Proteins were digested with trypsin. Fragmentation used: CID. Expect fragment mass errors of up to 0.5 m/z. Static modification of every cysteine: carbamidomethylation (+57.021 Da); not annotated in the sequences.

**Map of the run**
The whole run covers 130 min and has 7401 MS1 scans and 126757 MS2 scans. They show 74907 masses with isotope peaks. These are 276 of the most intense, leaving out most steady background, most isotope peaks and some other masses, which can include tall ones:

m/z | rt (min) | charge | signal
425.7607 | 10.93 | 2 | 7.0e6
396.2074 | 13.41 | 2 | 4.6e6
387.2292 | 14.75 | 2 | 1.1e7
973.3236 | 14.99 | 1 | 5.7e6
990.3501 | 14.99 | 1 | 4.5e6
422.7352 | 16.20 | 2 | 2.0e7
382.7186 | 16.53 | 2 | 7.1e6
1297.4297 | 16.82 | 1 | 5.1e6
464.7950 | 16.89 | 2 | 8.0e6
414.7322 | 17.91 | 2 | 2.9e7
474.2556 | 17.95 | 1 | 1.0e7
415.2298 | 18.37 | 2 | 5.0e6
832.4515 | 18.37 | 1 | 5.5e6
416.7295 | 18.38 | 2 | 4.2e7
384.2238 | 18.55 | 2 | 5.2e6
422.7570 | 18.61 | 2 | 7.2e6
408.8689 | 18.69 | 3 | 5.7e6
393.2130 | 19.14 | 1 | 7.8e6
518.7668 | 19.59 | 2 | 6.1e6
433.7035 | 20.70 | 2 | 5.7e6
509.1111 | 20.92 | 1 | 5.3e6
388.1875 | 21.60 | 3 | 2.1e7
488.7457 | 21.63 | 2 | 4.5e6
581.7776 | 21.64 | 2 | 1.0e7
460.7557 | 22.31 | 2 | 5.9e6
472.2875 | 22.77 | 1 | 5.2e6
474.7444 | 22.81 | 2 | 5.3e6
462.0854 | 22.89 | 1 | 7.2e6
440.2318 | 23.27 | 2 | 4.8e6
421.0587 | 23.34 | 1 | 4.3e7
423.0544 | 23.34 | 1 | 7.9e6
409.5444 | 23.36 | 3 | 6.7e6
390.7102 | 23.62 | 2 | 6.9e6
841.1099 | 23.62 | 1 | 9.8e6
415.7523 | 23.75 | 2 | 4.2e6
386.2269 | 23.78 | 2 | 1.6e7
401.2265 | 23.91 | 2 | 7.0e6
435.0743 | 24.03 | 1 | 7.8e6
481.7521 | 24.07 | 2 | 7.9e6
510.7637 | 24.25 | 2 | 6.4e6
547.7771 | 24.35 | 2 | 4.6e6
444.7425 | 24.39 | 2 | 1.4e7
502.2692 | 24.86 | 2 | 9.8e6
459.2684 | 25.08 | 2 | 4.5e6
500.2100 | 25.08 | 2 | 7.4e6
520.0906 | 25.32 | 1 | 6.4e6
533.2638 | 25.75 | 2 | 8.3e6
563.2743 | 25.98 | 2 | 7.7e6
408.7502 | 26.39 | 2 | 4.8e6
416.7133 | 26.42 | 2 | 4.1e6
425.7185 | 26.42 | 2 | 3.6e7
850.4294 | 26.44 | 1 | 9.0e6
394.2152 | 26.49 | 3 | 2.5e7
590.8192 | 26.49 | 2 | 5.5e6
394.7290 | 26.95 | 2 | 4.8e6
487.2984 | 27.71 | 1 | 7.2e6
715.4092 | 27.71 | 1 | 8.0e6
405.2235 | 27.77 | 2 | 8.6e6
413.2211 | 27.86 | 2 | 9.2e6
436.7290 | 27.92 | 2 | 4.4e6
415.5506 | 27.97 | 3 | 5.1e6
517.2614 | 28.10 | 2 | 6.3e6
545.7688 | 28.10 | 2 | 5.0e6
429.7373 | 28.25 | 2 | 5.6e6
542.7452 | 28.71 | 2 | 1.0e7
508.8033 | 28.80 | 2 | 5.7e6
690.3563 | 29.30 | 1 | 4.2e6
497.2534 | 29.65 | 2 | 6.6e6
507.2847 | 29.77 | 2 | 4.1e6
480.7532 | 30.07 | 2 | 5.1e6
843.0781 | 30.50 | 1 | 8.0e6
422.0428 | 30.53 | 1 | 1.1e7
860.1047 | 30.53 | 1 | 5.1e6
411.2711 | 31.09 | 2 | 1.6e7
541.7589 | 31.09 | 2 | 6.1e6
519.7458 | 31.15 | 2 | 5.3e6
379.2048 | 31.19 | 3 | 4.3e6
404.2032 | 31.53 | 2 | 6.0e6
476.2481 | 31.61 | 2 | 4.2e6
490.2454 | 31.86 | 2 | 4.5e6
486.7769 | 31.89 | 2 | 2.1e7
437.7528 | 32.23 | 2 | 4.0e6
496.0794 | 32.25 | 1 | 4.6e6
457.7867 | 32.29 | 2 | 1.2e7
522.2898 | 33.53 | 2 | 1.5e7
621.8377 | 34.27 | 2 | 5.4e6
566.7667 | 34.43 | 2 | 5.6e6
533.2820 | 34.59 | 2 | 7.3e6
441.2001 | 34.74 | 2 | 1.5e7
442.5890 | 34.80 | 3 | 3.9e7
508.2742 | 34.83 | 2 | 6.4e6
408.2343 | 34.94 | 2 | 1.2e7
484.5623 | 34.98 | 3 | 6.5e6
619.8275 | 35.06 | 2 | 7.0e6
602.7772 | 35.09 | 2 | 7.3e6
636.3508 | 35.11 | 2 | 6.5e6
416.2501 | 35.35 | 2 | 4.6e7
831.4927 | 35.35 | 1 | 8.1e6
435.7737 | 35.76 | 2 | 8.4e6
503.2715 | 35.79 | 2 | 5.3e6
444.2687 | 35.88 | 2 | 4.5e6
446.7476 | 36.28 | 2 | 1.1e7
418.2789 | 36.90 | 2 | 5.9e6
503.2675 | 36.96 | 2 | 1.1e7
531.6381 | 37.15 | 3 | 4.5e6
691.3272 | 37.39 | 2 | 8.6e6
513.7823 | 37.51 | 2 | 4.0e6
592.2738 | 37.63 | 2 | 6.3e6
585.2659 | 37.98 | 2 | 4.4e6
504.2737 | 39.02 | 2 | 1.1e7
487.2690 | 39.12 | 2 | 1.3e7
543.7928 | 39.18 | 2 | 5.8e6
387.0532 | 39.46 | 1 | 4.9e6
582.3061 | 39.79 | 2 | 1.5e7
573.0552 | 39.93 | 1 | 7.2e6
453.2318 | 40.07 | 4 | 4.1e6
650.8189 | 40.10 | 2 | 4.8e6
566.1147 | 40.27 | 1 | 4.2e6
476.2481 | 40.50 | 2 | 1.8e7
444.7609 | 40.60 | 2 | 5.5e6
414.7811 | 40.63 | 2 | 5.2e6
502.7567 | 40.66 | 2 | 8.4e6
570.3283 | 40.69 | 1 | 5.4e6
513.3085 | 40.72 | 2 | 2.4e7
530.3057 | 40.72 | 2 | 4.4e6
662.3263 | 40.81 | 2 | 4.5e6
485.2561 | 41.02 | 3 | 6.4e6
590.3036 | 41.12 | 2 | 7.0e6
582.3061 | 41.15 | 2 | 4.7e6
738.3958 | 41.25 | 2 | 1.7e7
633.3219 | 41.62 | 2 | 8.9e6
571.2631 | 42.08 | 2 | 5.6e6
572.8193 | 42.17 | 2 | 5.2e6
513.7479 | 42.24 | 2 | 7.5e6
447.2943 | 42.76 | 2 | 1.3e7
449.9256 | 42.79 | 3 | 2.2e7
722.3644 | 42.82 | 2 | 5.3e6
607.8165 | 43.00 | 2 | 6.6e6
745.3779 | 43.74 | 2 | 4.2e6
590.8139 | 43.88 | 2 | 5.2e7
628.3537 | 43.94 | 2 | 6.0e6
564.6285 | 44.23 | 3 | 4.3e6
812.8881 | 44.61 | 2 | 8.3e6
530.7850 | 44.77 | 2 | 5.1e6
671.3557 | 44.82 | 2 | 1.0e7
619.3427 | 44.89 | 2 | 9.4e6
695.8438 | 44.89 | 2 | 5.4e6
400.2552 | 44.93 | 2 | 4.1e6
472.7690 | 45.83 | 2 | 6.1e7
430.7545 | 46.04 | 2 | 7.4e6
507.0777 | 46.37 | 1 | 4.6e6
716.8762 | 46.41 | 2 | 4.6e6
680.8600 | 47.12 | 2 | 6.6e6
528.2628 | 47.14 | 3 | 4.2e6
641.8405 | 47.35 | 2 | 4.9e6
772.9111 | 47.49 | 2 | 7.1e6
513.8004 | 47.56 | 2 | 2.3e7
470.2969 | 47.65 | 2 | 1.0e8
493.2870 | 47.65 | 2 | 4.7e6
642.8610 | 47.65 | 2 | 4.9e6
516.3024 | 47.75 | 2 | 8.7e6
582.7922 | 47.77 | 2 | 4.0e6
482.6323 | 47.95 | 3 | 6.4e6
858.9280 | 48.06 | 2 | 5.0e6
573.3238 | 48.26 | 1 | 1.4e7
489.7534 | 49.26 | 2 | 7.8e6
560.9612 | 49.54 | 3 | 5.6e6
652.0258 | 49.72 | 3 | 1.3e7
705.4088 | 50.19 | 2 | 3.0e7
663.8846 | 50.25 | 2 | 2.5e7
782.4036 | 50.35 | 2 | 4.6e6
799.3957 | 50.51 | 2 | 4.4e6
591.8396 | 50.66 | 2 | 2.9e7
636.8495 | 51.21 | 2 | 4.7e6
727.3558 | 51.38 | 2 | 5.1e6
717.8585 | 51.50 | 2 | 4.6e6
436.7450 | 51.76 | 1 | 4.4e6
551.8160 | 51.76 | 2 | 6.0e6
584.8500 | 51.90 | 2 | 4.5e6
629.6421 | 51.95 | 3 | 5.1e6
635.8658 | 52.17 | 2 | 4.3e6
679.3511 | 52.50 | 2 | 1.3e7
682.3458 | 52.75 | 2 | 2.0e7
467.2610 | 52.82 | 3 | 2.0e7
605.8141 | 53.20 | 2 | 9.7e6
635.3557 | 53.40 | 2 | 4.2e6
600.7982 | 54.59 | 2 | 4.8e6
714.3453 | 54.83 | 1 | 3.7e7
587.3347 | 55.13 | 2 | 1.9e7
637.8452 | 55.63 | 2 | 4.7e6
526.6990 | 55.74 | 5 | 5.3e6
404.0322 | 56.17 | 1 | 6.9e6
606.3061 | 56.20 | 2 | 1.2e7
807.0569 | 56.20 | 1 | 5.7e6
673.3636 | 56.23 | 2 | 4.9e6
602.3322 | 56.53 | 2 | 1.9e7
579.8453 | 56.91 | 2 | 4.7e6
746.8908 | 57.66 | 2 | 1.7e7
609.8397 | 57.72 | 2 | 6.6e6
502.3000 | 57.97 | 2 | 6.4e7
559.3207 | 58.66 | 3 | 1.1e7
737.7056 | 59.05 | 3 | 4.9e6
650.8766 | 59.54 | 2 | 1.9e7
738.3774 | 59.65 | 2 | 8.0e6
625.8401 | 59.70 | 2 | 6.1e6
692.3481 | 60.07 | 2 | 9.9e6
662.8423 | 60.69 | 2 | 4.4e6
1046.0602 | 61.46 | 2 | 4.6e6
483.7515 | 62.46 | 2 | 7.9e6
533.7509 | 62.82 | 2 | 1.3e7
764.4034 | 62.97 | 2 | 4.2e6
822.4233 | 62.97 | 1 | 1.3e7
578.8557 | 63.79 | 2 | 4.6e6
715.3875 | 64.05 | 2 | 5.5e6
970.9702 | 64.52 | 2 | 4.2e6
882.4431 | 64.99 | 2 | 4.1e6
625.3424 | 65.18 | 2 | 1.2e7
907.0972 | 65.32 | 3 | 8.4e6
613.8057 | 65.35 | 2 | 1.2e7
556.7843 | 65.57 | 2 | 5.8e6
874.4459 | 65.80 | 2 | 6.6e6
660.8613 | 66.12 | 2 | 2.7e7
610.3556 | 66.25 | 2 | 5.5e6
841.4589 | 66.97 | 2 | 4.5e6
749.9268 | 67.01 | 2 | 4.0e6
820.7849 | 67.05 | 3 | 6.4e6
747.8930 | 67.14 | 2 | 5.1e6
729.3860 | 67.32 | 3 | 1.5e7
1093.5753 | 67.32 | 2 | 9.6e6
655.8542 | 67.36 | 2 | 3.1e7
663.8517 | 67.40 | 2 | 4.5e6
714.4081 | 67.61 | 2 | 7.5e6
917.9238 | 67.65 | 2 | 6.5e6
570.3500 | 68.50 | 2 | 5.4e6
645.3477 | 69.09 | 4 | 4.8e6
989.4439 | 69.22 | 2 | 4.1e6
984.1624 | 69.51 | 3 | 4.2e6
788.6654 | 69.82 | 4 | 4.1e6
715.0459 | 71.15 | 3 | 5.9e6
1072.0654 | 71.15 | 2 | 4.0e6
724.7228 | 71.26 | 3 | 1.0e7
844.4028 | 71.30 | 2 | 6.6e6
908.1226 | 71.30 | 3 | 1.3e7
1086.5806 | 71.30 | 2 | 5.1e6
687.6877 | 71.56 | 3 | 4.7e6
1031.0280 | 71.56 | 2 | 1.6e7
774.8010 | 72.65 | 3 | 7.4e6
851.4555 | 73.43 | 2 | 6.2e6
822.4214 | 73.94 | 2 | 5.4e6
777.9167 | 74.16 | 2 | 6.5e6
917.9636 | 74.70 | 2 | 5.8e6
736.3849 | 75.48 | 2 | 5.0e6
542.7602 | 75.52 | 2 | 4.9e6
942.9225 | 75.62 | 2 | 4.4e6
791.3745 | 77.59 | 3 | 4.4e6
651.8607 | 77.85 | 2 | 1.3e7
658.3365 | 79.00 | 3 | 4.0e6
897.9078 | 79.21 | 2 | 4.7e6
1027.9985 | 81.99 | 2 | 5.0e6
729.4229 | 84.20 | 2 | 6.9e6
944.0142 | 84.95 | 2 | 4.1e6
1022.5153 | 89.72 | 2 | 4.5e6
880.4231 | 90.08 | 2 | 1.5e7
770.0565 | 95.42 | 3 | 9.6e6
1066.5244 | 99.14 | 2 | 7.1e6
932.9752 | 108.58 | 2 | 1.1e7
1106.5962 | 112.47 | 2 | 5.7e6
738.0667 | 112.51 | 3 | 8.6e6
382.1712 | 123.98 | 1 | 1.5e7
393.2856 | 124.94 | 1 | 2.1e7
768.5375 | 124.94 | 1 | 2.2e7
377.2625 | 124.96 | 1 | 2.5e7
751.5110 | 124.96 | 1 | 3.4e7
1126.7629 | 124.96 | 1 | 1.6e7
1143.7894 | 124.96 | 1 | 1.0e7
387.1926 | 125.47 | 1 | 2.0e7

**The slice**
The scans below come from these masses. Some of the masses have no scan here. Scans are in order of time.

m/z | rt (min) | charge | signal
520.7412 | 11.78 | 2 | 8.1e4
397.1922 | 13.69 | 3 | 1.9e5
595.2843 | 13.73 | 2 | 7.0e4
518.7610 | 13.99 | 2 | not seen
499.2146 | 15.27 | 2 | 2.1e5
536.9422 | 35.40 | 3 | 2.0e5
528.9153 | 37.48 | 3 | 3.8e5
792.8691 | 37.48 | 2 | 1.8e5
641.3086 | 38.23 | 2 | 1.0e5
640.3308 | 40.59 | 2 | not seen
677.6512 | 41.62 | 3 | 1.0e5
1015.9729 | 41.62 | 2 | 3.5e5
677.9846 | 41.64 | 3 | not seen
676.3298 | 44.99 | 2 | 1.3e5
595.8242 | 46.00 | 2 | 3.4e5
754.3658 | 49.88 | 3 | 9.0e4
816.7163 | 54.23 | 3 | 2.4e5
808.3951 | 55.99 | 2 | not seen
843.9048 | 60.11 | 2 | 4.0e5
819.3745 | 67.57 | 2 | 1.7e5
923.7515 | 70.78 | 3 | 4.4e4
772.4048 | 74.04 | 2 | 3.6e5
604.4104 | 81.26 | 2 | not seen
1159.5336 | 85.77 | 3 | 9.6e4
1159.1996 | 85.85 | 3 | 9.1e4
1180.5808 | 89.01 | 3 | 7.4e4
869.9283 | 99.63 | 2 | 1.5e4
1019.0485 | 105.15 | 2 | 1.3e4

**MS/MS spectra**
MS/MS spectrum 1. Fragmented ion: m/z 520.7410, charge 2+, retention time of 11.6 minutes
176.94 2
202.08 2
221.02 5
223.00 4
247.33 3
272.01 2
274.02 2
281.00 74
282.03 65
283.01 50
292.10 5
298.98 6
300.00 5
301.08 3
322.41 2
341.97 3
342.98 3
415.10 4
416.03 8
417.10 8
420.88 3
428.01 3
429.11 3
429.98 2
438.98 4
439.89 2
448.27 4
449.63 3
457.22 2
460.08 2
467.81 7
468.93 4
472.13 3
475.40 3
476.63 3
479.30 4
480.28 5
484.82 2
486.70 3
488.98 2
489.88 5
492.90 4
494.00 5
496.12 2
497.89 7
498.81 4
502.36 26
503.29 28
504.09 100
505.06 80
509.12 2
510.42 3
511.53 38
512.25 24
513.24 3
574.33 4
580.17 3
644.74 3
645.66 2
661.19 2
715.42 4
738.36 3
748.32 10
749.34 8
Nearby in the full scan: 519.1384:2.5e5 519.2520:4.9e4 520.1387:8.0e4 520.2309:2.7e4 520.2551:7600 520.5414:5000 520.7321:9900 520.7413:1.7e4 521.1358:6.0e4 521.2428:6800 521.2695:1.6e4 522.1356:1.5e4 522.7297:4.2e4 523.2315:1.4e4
Best match: unidentified

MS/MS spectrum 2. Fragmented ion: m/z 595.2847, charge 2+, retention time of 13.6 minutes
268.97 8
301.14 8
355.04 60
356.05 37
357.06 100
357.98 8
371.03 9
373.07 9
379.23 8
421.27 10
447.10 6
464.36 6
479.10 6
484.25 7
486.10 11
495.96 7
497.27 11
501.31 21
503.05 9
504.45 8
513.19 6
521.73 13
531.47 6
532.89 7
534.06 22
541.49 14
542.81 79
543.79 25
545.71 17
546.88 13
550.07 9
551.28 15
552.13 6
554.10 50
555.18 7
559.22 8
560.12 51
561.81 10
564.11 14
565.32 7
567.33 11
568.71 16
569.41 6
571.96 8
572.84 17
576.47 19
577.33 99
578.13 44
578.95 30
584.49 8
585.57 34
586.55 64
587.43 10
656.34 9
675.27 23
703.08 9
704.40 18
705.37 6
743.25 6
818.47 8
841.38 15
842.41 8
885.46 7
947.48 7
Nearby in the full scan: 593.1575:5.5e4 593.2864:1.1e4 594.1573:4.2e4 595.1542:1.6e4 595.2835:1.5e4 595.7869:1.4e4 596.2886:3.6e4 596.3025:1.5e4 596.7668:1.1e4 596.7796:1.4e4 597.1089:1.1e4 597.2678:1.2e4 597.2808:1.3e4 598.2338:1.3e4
Best match: STCHGISAATGK
Assignment confidence: confident
Explained peaks: 421.27 -> y9^2 | 447.10 -> y5 | 486.10 -> b4 | 501.31 -> y10^2 | 534.06 -> y6 | 542.81 -> b5 or y11-H2O^2 | 586.55 -> prec-H2O^2 | 656.34 -> b6 | 704.40 -> y8 | 705.37 -> y8 iso1 | 743.25 -> b7 | 841.38 -> y9 | 842.41 -> y9 iso1 | 885.46 -> b9

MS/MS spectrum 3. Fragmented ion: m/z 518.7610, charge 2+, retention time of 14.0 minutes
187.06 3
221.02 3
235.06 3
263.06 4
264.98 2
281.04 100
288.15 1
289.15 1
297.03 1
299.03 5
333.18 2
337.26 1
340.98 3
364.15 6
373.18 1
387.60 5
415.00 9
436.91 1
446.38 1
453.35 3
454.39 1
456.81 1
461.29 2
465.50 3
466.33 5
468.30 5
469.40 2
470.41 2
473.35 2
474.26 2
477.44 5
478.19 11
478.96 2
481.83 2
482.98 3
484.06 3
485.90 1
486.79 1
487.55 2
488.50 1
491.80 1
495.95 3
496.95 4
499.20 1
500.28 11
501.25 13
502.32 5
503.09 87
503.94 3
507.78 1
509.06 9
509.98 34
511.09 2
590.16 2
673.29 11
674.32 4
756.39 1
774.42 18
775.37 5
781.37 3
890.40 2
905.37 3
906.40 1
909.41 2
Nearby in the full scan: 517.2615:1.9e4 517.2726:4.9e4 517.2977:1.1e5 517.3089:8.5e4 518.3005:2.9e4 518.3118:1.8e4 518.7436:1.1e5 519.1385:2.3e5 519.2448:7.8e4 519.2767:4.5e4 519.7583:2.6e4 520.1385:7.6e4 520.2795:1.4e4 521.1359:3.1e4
Best match: unknown

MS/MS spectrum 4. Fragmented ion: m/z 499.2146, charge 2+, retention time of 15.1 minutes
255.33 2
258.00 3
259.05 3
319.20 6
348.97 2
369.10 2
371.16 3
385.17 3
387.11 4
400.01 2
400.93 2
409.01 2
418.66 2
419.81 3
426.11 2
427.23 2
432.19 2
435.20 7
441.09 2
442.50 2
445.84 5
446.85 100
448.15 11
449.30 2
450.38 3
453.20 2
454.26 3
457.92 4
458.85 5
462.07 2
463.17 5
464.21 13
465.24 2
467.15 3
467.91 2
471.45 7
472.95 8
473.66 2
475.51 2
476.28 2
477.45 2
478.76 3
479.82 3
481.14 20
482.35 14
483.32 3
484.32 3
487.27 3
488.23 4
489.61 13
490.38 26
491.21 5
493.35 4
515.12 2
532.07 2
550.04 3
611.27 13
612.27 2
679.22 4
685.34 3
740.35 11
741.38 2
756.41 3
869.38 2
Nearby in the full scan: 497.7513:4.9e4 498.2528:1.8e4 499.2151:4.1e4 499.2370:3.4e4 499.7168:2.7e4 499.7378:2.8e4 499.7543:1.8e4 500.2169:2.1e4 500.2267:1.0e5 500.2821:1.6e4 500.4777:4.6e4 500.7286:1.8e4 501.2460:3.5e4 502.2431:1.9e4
Best match: AGEEYESGR
Assignment confidence: confident
Explained peaks: 258.00 -> b3 | 319.20 -> y3 | 387.11 -> b4 | 435.20 -> y7^2 | 448.15 -> y4 | 449.30 -> y4 iso1 | 490.38 -> prec-H2O^2 | 611.27 -> y5 | 612.27 -> y5 iso1 | 679.22 -> b6 | 740.35 -> y6 | 741.38 -> y6 iso1

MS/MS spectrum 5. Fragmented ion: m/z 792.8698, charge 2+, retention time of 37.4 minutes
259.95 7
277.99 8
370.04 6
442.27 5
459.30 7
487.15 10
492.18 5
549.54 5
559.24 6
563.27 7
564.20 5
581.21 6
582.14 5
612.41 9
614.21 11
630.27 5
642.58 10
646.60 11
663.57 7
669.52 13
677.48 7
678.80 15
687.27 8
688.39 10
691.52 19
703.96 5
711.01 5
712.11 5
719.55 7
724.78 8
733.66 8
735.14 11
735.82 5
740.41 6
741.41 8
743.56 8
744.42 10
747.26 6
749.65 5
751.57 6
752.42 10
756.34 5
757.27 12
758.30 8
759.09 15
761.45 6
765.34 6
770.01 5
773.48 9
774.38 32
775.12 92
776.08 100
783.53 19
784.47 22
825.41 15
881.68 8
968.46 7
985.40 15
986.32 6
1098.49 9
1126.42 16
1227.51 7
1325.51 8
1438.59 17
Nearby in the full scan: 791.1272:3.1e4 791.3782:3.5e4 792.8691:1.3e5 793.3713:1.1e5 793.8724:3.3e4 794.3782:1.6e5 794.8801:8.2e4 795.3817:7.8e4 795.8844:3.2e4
Best match: DIEELCHNDQAIK
Assignment confidence: confident
Explained peaks: 442.27 -> y4-NH3 | 459.30 -> y4 | 487.15 -> b4 | 614.21 -> y10^2 | 678.80 -> y11^2 | 688.39 -> y6 | 825.41 -> y7 | 968.46 -> y8-NH3 | 985.40 -> y8 | 986.32 -> y8 iso1 | 1098.49 -> y9 | 1126.42 -> b9 | 1227.51 -> y10 | 1325.51 -> b11 | 1438.59 -> b12

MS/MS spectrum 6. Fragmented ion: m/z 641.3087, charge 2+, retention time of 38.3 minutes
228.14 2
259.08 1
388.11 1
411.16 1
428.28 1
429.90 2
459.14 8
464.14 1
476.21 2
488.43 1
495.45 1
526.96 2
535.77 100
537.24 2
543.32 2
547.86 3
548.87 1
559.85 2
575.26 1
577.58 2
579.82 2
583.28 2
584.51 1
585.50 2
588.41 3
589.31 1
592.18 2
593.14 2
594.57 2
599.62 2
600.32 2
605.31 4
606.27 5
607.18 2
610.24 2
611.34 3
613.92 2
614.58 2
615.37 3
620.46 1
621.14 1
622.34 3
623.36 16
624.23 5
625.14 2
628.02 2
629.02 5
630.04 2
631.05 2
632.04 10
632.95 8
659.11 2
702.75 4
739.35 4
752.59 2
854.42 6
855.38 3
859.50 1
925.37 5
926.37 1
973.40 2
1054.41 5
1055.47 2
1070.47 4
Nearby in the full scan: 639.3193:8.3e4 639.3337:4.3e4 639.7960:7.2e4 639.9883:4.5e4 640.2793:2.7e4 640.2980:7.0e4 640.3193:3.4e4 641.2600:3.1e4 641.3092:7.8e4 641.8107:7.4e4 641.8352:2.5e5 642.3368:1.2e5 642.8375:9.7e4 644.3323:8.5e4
Best match: INEADGAFYGPK
Assignment confidence: confident
Explained peaks: 228.14 -> b2 | 600.32 -> b6 | 611.34 -> y5 | 632.04 -> prec-H2O^2 | 739.35 -> y7 | 854.42 -> y8 | 855.38 -> y8 iso1 | 925.37 -> y9 | 926.37 -> y9 iso1 | 1054.41 -> y10 | 1055.47 -> y10 iso1

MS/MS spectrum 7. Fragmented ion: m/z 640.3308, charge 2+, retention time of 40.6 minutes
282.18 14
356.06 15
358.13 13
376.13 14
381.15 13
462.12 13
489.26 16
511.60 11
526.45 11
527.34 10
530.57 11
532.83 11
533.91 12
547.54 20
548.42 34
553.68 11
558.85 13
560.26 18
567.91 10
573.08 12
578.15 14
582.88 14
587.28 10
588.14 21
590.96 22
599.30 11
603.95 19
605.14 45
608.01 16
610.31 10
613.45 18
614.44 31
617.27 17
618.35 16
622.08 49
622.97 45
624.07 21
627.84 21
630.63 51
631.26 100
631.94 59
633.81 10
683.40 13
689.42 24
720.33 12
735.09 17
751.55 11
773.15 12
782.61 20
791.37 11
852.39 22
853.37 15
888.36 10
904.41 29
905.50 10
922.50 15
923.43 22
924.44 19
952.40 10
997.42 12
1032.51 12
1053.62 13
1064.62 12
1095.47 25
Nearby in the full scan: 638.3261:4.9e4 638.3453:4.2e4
Best match: ALDQYEALQTK
Assignment confidence: confident
Explained peaks: 282.18 -> b3-H2O | 358.13 -> y3-H2O | 376.13 -> y3 | 489.26 -> y4 | 548.42 -> y9^2 | 560.26 -> y5 | 605.14 -> y10^2 | 631.26 -> prec-H2O^2 | 689.42 -> y6 | 720.33 -> b6 | 791.37 -> b7 | 852.39 -> y7 | 853.37 -> y7 iso1 | 904.41 -> b8 | 905.50 -> b8 iso1 | 1032.51 -> b9 | 1095.47 -> y9

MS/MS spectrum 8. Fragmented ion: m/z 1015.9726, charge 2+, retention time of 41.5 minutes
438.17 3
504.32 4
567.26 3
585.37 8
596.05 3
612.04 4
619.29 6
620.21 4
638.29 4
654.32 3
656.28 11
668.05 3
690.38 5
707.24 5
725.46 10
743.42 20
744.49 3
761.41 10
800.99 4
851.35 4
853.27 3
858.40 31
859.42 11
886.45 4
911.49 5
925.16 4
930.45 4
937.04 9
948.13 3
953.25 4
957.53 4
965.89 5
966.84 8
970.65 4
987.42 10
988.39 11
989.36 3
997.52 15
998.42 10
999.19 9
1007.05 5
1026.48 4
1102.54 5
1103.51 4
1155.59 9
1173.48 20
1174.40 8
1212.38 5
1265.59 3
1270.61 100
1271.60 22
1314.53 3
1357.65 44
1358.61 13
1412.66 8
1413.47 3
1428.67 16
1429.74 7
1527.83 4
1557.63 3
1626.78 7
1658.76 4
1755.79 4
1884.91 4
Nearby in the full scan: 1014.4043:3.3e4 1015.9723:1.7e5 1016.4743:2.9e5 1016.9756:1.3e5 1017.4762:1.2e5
Best match: SATITEASPADEPAADVEEK
Assignment confidence: confident
Explained peaks: 504.32 -> y4 | 585.37 -> b6-H2O | 619.29 -> y5 | 656.28 -> b7-H2O | 690.38 -> y6 | 743.42 -> b8-H2O or y7-H2O | 761.41 -> y7 or b8 | 858.40 -> y8 or b9 | 886.45 -> y17^2 | 911.49 -> b10-H2O | 937.04 -> y18^2 | 987.42 -> y9 | 1007.05 -> prec-H2O^2 | 1026.48 -> b11-H2O | 1102.54 -> y10 | 1103.51 -> y10 iso1 | 1155.59 -> b12-H2O or y11-H2O | 1173.48 -> y11 or b12 | 1270.61 -> y12 | 1271.60 -> y12 iso1 | 1357.65 -> y13 | 1358.61 -> y13 iso1 | 1412.66 -> b15 | 1413.47 -> b15 iso1 | 1428.67 -> y14 | 1429.74 -> y14 iso1 | 1527.83 -> b16 | 1557.63 -> y15 | 1626.78 -> b17 | 1658.76 -> y16 | 1755.79 -> b18 | 1884.91 -> b19

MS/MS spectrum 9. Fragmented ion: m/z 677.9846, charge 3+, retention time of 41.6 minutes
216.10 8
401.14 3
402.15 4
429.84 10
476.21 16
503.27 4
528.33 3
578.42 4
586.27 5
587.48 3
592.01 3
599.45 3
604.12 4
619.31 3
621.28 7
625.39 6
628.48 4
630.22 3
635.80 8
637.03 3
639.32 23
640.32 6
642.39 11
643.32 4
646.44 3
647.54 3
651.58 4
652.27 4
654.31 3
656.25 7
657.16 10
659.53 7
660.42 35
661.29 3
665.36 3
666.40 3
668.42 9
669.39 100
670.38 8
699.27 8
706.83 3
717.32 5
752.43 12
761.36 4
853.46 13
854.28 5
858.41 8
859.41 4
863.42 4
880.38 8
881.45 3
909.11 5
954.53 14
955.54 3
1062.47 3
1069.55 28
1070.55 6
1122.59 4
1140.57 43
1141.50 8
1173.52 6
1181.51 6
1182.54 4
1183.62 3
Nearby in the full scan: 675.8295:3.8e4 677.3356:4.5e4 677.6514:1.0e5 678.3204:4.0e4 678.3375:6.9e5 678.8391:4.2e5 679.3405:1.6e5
Best match: SATITEASPADEPAADVEEK at M+1
Assignment confidence: possible
Explained peaks: 429.84 -> y8^2 or b9^2 | 619.31 -> y5 | 635.80 -> y12^2 or b13^2

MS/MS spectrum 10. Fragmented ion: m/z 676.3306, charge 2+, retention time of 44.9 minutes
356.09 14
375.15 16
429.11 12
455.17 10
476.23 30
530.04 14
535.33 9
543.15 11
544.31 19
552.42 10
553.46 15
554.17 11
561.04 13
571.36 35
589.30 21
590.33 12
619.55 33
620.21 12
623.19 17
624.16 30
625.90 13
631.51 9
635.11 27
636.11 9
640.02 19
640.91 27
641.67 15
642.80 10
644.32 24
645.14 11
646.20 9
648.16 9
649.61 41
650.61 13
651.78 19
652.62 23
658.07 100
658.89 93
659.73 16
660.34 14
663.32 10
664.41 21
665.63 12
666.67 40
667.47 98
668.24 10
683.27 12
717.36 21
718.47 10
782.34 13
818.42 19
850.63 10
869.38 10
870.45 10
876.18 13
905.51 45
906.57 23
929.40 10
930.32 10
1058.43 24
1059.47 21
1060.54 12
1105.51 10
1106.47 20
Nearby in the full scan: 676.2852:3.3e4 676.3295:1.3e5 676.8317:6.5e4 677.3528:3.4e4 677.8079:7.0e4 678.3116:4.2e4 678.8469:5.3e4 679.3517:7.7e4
Best match: MDSLSTQLTEAR
Assignment confidence: confident
Explained peaks: 375.15 -> y3 | 429.11 -> b4-H2O | 476.23 -> y4 | 553.46 -> y10^2 | 589.30 -> y5 | 667.47 -> prec-H2O^2 | 717.36 -> y6 | 718.47 -> y6 iso1 | 818.42 -> y7 | 905.51 -> y8 | 906.57 -> y8 iso1 | 1105.51 -> y10 | 1106.47 -> b10

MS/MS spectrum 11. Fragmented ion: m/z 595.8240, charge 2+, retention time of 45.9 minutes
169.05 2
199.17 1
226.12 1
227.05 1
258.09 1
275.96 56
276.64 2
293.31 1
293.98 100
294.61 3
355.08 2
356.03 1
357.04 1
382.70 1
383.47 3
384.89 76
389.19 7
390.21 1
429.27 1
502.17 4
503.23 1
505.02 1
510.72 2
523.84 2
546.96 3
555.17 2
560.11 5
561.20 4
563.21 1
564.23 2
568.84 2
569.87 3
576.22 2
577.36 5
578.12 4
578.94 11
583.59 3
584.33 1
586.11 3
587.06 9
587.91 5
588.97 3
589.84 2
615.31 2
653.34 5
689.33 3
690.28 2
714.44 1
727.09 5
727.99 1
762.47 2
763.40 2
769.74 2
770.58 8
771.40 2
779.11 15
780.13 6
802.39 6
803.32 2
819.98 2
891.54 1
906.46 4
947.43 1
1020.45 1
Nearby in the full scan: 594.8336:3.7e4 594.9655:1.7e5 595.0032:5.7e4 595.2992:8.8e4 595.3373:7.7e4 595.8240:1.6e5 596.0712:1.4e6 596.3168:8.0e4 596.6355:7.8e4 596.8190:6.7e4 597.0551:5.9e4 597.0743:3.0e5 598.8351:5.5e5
Best match: AVEEFIINQK
Assignment confidence: probable
Explained peaks: 389.19 -> y3 | 390.21 -> y3 iso1 | 502.17 -> y4 | 503.23 -> y4 iso1 | 587.06 -> prec-H2O^2 | 689.33 -> b6 | 762.47 -> y6 | 802.39 -> b7 | 803.32 -> b7 iso1

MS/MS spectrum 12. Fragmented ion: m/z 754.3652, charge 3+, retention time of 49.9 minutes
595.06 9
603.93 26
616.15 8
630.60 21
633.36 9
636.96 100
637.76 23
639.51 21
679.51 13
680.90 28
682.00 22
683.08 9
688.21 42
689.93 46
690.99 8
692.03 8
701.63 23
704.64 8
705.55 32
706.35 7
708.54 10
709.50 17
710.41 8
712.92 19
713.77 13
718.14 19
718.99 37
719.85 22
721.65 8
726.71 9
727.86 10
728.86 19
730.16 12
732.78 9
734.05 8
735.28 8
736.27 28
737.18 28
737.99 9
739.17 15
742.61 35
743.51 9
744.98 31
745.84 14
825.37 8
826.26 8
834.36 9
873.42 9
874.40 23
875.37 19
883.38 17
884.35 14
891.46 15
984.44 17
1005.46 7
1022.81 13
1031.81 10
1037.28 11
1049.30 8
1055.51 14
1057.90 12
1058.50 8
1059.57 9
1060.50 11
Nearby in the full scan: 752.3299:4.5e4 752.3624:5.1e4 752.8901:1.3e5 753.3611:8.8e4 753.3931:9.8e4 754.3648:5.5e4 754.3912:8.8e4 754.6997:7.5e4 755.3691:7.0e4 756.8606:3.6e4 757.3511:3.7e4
Best match: AGAPSPVDHNLFATGSYDQSVK
Assignment confidence: probable
Explained peaks: 603.93 -> b12^2 | 639.51 -> b13^2 | 688.21 -> y19^3 | 689.93 -> b14^2 | 826.26 -> y7 | 883.38 -> y8 | 984.44 -> y9 | 1055.51 -> y10 | 1059.57 -> b11

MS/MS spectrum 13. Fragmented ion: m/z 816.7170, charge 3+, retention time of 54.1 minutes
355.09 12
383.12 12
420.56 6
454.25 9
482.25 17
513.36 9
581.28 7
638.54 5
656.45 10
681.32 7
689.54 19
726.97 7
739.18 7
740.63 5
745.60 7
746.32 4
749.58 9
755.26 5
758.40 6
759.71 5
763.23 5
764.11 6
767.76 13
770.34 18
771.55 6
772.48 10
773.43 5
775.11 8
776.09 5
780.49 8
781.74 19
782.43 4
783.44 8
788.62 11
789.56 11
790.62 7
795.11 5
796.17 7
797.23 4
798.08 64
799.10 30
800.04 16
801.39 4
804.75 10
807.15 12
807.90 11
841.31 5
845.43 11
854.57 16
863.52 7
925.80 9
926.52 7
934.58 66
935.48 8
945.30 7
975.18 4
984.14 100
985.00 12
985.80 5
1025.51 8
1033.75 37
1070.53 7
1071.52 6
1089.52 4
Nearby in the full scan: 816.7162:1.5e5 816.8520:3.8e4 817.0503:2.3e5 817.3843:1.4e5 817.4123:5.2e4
Best match: (-17.03)-QTGLVVCLPHGYDGQGPEHSSAR
Assignment confidence: probable
Explained peaks: 355.09 -> a4 | 383.12 -> b4 | 454.25 -> a5 or y13^3 | 482.25 -> b5 | 513.36 -> y10^2 | 581.28 -> b6 | 656.45 -> y18^3 | 689.54 -> y19^3 | 749.58 -> y14^2 | 783.44 -> y7 | 798.08 -> y15^2 | 804.75 -> b15^2 | 845.43 -> y16-H2O^2 | 854.57 -> y16^2 or b8 | 934.58 -> y17^2 | 984.14 -> y18^2 | 1025.51 -> y10 | 1033.75 -> y19^2 | 1070.53 -> b10-H2O

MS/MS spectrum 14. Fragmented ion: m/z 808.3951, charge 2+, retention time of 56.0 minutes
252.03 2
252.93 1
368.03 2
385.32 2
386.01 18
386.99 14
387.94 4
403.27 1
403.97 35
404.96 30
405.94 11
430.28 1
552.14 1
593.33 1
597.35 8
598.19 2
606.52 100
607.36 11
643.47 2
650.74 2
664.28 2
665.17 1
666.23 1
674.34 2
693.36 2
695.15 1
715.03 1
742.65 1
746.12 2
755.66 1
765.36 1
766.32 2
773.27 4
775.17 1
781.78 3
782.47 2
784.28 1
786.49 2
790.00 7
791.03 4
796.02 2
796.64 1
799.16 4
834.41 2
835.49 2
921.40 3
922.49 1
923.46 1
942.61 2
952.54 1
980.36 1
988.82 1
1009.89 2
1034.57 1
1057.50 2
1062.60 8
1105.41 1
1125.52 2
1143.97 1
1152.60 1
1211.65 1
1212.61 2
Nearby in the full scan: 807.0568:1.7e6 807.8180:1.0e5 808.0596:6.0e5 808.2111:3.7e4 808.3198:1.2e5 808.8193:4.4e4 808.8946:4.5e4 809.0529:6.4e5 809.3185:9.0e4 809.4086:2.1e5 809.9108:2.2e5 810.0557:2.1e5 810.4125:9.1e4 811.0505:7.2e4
Best match: FAEYAISGLAETSEK
Assignment confidence: probable
Explained peaks: 834.41 -> y8 | 835.49 -> y8 iso1 | 921.40 -> y9 | 922.49 -> y9 iso1

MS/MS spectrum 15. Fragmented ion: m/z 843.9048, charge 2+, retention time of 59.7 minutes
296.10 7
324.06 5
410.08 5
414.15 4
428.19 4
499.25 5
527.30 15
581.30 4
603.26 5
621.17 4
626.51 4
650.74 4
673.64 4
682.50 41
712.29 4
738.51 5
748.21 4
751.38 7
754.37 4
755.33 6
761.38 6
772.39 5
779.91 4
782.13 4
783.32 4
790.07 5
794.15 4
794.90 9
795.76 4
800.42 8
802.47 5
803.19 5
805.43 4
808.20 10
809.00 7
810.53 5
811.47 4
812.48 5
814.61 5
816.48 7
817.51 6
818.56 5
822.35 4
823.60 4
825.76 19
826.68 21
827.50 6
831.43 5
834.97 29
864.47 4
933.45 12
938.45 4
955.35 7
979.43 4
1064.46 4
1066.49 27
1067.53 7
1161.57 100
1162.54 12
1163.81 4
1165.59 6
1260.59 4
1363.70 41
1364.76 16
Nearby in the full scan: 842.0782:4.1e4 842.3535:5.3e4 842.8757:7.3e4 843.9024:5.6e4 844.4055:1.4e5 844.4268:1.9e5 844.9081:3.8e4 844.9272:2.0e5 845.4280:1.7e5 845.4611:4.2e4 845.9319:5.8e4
Best match: CYPTVSDEYLAAVAK
Assignment confidence: probable
Explained peaks: 296.10 -> a2 | 324.06 -> b2 | 603.26 -> b5-H2O | 621.17 -> b5 | 682.50 -> y13^2 | 805.43 -> b7-H2O | 834.97 -> prec-H2O^2 | 864.47 -> y8 | 979.43 -> y9 | 1066.49 -> y10 | 1067.53 -> y10 iso1 | 1165.59 -> y11 | 1363.70 -> y13 | 1364.76 -> y13 iso1

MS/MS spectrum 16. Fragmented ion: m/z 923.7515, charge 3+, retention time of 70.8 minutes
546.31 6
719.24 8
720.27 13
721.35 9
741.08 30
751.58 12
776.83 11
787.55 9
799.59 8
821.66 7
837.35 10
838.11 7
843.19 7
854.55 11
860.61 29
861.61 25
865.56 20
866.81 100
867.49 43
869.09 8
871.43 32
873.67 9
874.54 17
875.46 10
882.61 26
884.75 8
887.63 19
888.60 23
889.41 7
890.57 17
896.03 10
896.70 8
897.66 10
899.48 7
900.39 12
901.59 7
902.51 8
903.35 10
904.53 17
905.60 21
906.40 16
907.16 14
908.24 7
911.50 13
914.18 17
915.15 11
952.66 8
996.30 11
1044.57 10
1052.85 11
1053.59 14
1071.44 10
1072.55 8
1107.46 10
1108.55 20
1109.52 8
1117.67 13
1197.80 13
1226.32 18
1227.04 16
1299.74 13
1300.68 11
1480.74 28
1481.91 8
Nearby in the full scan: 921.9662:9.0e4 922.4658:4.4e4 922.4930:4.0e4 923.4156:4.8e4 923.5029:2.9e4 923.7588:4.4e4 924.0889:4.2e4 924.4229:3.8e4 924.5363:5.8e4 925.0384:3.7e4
Best match: AVFGCENSETGDLFSQHADGIMGLGR at M+1
Assignment confidence: probable
Explained peaks: 751.58 -> y14^2 | 837.35 -> y16^2 or a8 | 866.81 -> y24^3 | 871.43 -> y9-H2O or b16^2 | 952.66 -> y18^2 | 996.30 -> y19^2 | 1052.85 -> y20^2 or b20-H2O^2 | 1117.67 -> y21^2 | 1197.80 -> y22^2 | 1226.32 -> y23^2 | 1299.74 -> y24^2

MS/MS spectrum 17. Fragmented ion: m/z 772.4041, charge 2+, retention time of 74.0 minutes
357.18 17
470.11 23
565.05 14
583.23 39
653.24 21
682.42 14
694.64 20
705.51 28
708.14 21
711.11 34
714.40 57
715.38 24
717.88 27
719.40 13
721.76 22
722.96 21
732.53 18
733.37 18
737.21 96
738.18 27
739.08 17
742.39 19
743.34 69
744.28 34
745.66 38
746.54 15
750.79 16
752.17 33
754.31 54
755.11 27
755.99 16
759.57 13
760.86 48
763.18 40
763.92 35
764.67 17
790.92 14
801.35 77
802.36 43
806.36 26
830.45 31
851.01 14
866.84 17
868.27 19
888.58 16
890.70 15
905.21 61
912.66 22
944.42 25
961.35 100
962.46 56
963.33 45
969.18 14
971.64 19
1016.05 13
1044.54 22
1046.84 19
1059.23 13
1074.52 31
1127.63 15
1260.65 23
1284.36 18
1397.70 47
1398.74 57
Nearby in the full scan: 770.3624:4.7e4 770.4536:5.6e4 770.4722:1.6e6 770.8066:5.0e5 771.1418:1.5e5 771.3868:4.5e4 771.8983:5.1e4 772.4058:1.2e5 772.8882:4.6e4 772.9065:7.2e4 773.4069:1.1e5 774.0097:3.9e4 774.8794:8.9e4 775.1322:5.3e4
Best match: GLIDALCSPDELIK
Assignment confidence: probable
Explained peaks: 470.11 -> b5 | 583.23 -> b6 | 714.40 -> y6 | 715.38 -> y6 iso1 | 743.34 -> b7 | 744.28 -> b7 iso1 | 763.18 -> prec-H2O^2 | 801.35 -> y7 | 802.36 -> y7 iso1 | 830.45 -> b8 | 944.42 -> y8-NH3 | 961.35 -> y8 | 962.46 -> y8 iso1 | 1074.52 -> y9 | 1260.65 -> y11 | 1397.70 -> b13

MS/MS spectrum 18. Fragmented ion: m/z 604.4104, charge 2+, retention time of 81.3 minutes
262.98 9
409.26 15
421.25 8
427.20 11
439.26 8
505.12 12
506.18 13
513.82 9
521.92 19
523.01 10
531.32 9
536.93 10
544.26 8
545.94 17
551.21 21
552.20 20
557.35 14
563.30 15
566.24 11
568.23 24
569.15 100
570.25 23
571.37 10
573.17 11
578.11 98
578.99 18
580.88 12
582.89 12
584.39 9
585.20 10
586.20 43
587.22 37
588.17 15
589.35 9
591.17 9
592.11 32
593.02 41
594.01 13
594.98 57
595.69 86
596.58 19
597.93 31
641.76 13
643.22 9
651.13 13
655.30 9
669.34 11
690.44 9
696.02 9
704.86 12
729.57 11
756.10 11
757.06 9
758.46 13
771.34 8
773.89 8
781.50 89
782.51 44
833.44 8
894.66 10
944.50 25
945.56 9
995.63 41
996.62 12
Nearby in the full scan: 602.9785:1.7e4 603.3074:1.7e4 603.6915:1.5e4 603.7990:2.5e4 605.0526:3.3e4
Best match: LVTLPVLLALR
Assignment confidence: probable
Explained peaks: 409.26 -> b4-H2O | 427.20 -> b4 | 595.69 -> prec-H2O^2 | 781.50 -> y7 | 782.51 -> y7 iso1 | 894.66 -> y8 | 995.63 -> y9 | 996.62 -> y9 iso1

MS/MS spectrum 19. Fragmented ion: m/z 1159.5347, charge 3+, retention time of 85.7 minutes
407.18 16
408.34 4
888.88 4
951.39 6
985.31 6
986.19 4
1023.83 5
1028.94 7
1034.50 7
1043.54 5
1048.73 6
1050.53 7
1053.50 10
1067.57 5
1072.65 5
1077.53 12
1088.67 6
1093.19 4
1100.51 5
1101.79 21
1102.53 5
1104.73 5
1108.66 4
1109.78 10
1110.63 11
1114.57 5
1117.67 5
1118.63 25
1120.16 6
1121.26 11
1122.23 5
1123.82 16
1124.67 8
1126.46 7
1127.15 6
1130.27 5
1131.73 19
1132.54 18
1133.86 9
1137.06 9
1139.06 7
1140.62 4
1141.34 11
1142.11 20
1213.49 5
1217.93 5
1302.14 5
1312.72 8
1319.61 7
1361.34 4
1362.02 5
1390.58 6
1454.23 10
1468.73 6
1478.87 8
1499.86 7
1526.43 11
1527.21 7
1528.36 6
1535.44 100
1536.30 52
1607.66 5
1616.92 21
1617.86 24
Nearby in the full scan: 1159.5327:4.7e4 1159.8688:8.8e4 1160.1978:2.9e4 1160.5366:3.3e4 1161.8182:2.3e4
Best match: IEAGAVDQSDGSFLDDAQQEEGYVLTCVAYPK at M+1
Assignment confidence: probable
Explained peaks: 407.18 -> y3 | 408.34 -> y3 iso1 | 951.39 -> y8 | 1050.53 -> y9 | 1102.53 -> a12 | 1319.61 -> b25^2 | 1390.58 -> b14 | 1499.86 -> b28^2 | 1526.43 -> b29-H2O^2 | 1535.44 -> b29^2 | 1616.92 -> b30^2

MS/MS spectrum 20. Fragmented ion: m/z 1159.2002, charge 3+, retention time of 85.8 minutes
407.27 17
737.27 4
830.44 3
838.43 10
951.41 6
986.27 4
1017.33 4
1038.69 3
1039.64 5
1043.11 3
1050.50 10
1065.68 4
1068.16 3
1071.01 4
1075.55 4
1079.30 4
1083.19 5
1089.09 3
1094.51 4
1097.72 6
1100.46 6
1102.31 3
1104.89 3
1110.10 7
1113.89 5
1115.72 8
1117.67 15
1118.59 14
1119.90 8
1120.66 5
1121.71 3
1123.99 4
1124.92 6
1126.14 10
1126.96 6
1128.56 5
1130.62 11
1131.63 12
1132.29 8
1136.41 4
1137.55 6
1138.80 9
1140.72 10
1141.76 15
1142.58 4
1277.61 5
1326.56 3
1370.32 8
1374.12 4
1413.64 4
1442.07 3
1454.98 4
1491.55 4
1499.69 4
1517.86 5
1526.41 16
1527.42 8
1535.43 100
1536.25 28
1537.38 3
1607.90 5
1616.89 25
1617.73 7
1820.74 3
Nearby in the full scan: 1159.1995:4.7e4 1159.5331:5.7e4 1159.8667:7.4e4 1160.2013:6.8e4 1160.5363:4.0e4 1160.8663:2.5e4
Best match: IEAGAVDQSDGSFLDDAQQEEGYVLTCVAYPK
Assignment confidence: probable
Explained peaks: 407.27 -> y3 | 737.27 -> y6 | 838.43 -> y7 | 951.41 -> y8 | 1050.50 -> y9 | 1094.51 -> b21-H2O^2 | 1130.62 -> b12 | 1132.29 -> b22^2 | 1277.61 -> b13 | 1370.32 -> b26^2 | 1499.69 -> b28^2 | 1517.86 -> y27^2 | 1526.41 -> b29-H2O^2 | 1535.43 -> b29^2 | 1616.89 -> b30^2

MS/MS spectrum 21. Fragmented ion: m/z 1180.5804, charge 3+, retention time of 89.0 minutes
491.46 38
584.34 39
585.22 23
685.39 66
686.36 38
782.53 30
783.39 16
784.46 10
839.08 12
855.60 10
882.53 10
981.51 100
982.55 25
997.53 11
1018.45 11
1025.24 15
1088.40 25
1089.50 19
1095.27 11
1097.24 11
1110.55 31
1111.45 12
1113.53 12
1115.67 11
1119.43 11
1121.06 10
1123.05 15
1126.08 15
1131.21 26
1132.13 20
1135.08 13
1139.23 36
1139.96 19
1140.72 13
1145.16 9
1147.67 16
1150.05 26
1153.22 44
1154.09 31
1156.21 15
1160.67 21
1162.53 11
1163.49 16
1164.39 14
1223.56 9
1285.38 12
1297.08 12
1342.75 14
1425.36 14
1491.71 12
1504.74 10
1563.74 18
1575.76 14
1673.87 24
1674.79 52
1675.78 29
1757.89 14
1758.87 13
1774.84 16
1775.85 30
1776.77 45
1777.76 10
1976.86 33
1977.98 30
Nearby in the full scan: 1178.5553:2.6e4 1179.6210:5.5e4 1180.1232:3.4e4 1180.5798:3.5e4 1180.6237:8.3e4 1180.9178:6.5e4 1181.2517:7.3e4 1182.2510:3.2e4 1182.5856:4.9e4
Best match: FWETQPVGQFGDVADVSLPDGAIEPPSPLSEVR
Assignment confidence: probable
Explained peaks: 491.46 -> y9^2 | 782.53 -> y15^2 | 839.08 -> y16^2 | 882.53 -> y17^2 | 981.51 -> y9 | 982.55 -> y9 iso1 | 1025.24 -> y20^2 | 1095.27 -> b20^2 | 1110.55 -> y10 | 1111.45 -> y10 iso1 | 1150.05 -> b22-H2O^2 | 1160.67 -> y23^2 | 1223.56 -> y11 | 1491.71 -> b13 | 1563.74 -> y15 | 1776.77 -> b16 | 1777.76 -> b16 iso1 | 1976.86 -> b18

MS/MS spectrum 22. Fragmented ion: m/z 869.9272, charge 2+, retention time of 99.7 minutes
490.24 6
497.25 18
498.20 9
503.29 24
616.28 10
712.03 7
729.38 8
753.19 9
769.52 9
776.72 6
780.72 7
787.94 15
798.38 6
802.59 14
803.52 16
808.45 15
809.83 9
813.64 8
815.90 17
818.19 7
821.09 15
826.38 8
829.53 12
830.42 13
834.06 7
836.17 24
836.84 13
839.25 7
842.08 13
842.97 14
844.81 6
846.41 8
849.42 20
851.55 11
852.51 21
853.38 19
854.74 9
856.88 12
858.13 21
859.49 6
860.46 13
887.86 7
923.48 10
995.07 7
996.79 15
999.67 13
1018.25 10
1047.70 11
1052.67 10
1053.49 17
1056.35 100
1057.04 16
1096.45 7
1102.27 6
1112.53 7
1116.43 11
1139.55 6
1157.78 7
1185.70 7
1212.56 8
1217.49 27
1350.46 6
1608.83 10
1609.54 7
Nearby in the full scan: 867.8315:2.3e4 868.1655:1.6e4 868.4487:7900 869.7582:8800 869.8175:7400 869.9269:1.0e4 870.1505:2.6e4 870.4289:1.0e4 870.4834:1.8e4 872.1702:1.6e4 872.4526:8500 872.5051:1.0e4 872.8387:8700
Best match: FNMTELEADVVALMR
Assignment confidence: possible
Explained peaks: 490.24 -> y4 | 803.52 -> y7 | 1116.43 -> y10

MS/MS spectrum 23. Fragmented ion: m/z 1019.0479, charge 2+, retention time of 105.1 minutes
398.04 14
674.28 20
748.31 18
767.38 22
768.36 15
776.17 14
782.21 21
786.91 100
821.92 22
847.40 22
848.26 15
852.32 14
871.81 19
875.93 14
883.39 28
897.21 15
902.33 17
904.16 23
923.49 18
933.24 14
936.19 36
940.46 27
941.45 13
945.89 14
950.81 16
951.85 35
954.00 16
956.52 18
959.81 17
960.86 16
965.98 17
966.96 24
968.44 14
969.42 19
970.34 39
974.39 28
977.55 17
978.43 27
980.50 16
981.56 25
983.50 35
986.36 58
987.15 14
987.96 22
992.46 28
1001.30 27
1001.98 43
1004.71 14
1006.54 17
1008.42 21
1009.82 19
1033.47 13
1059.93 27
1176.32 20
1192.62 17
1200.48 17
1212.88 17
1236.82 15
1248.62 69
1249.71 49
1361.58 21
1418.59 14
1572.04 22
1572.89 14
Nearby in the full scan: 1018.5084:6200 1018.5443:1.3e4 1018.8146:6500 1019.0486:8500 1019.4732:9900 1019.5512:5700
Best match: FDMAPLLGGTDAVFLSLIR at M+1
Assignment confidence: possible
Explained peaks: 748.31 -> y6 | 786.91 -> y15^2 | 821.92 -> y16^2 | 847.40 -> y7 | 848.26 -> y7 iso1 | 902.33 -> b9 | 936.19 -> y18-H2O^2 | 1033.47 -> y9 | 1248.62 -> y12 | 1249.71 -> y12 iso1 | 1361.58 -> y13 | 1572.04 -> y15 | 1572.89 -> y15 iso1

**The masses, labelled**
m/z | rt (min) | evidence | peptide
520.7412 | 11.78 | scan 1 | not assigned
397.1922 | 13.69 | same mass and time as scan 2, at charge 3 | STCHGISAATGK
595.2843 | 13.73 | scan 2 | STCHGISAATGK
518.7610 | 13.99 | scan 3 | not assigned
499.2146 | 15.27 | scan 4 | AGEEYESGR
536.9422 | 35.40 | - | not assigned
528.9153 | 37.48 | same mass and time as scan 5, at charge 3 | DIEELCHNDQAIK
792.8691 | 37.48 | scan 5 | DIEELCHNDQAIK
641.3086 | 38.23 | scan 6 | INEADGAFYGPK
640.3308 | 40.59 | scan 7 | ALDQYEALQTK
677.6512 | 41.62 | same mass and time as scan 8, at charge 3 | SATITEASPADEPAADVEEK
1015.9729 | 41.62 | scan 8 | SATITEASPADEPAADVEEK
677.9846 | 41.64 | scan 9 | SATITEASPADEPAADVEEK at M+1 (only a guess)
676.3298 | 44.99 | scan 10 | MDSLSTQLTEAR
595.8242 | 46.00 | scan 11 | AVEEFIINQK
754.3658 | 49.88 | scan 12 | AGAPSPVDHNLFATGSYDQSVK
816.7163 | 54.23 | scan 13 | (-17.03)-QTGLVVCLPHGYDGQGPEHSSAR
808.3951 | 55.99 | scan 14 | FAEYAISGLAETSEK
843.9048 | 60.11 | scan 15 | CYPTVSDEYLAAVAK
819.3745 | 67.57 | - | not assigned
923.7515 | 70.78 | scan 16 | AVFGCENSETGDLFSQHADGIMGLGR at M+1
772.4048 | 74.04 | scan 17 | GLIDALCSPDELIK
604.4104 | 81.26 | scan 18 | LVTLPVLLALR
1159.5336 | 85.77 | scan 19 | IEAGAVDQSDGSFLDDAQQEEGYVLTCVAYPK at M+1
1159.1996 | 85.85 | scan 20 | IEAGAVDQSDGSFLDDAQQEEGYVLTCVAYPK
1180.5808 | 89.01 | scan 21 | FWETQPVGQFGDVADVSLPDGAIEPPSPLSEVR
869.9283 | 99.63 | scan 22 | FNMTELEADVVALMR (uncertain)
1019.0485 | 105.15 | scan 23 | FDMAPLLGGTDAVFLSLIR at M+1 (only a guess)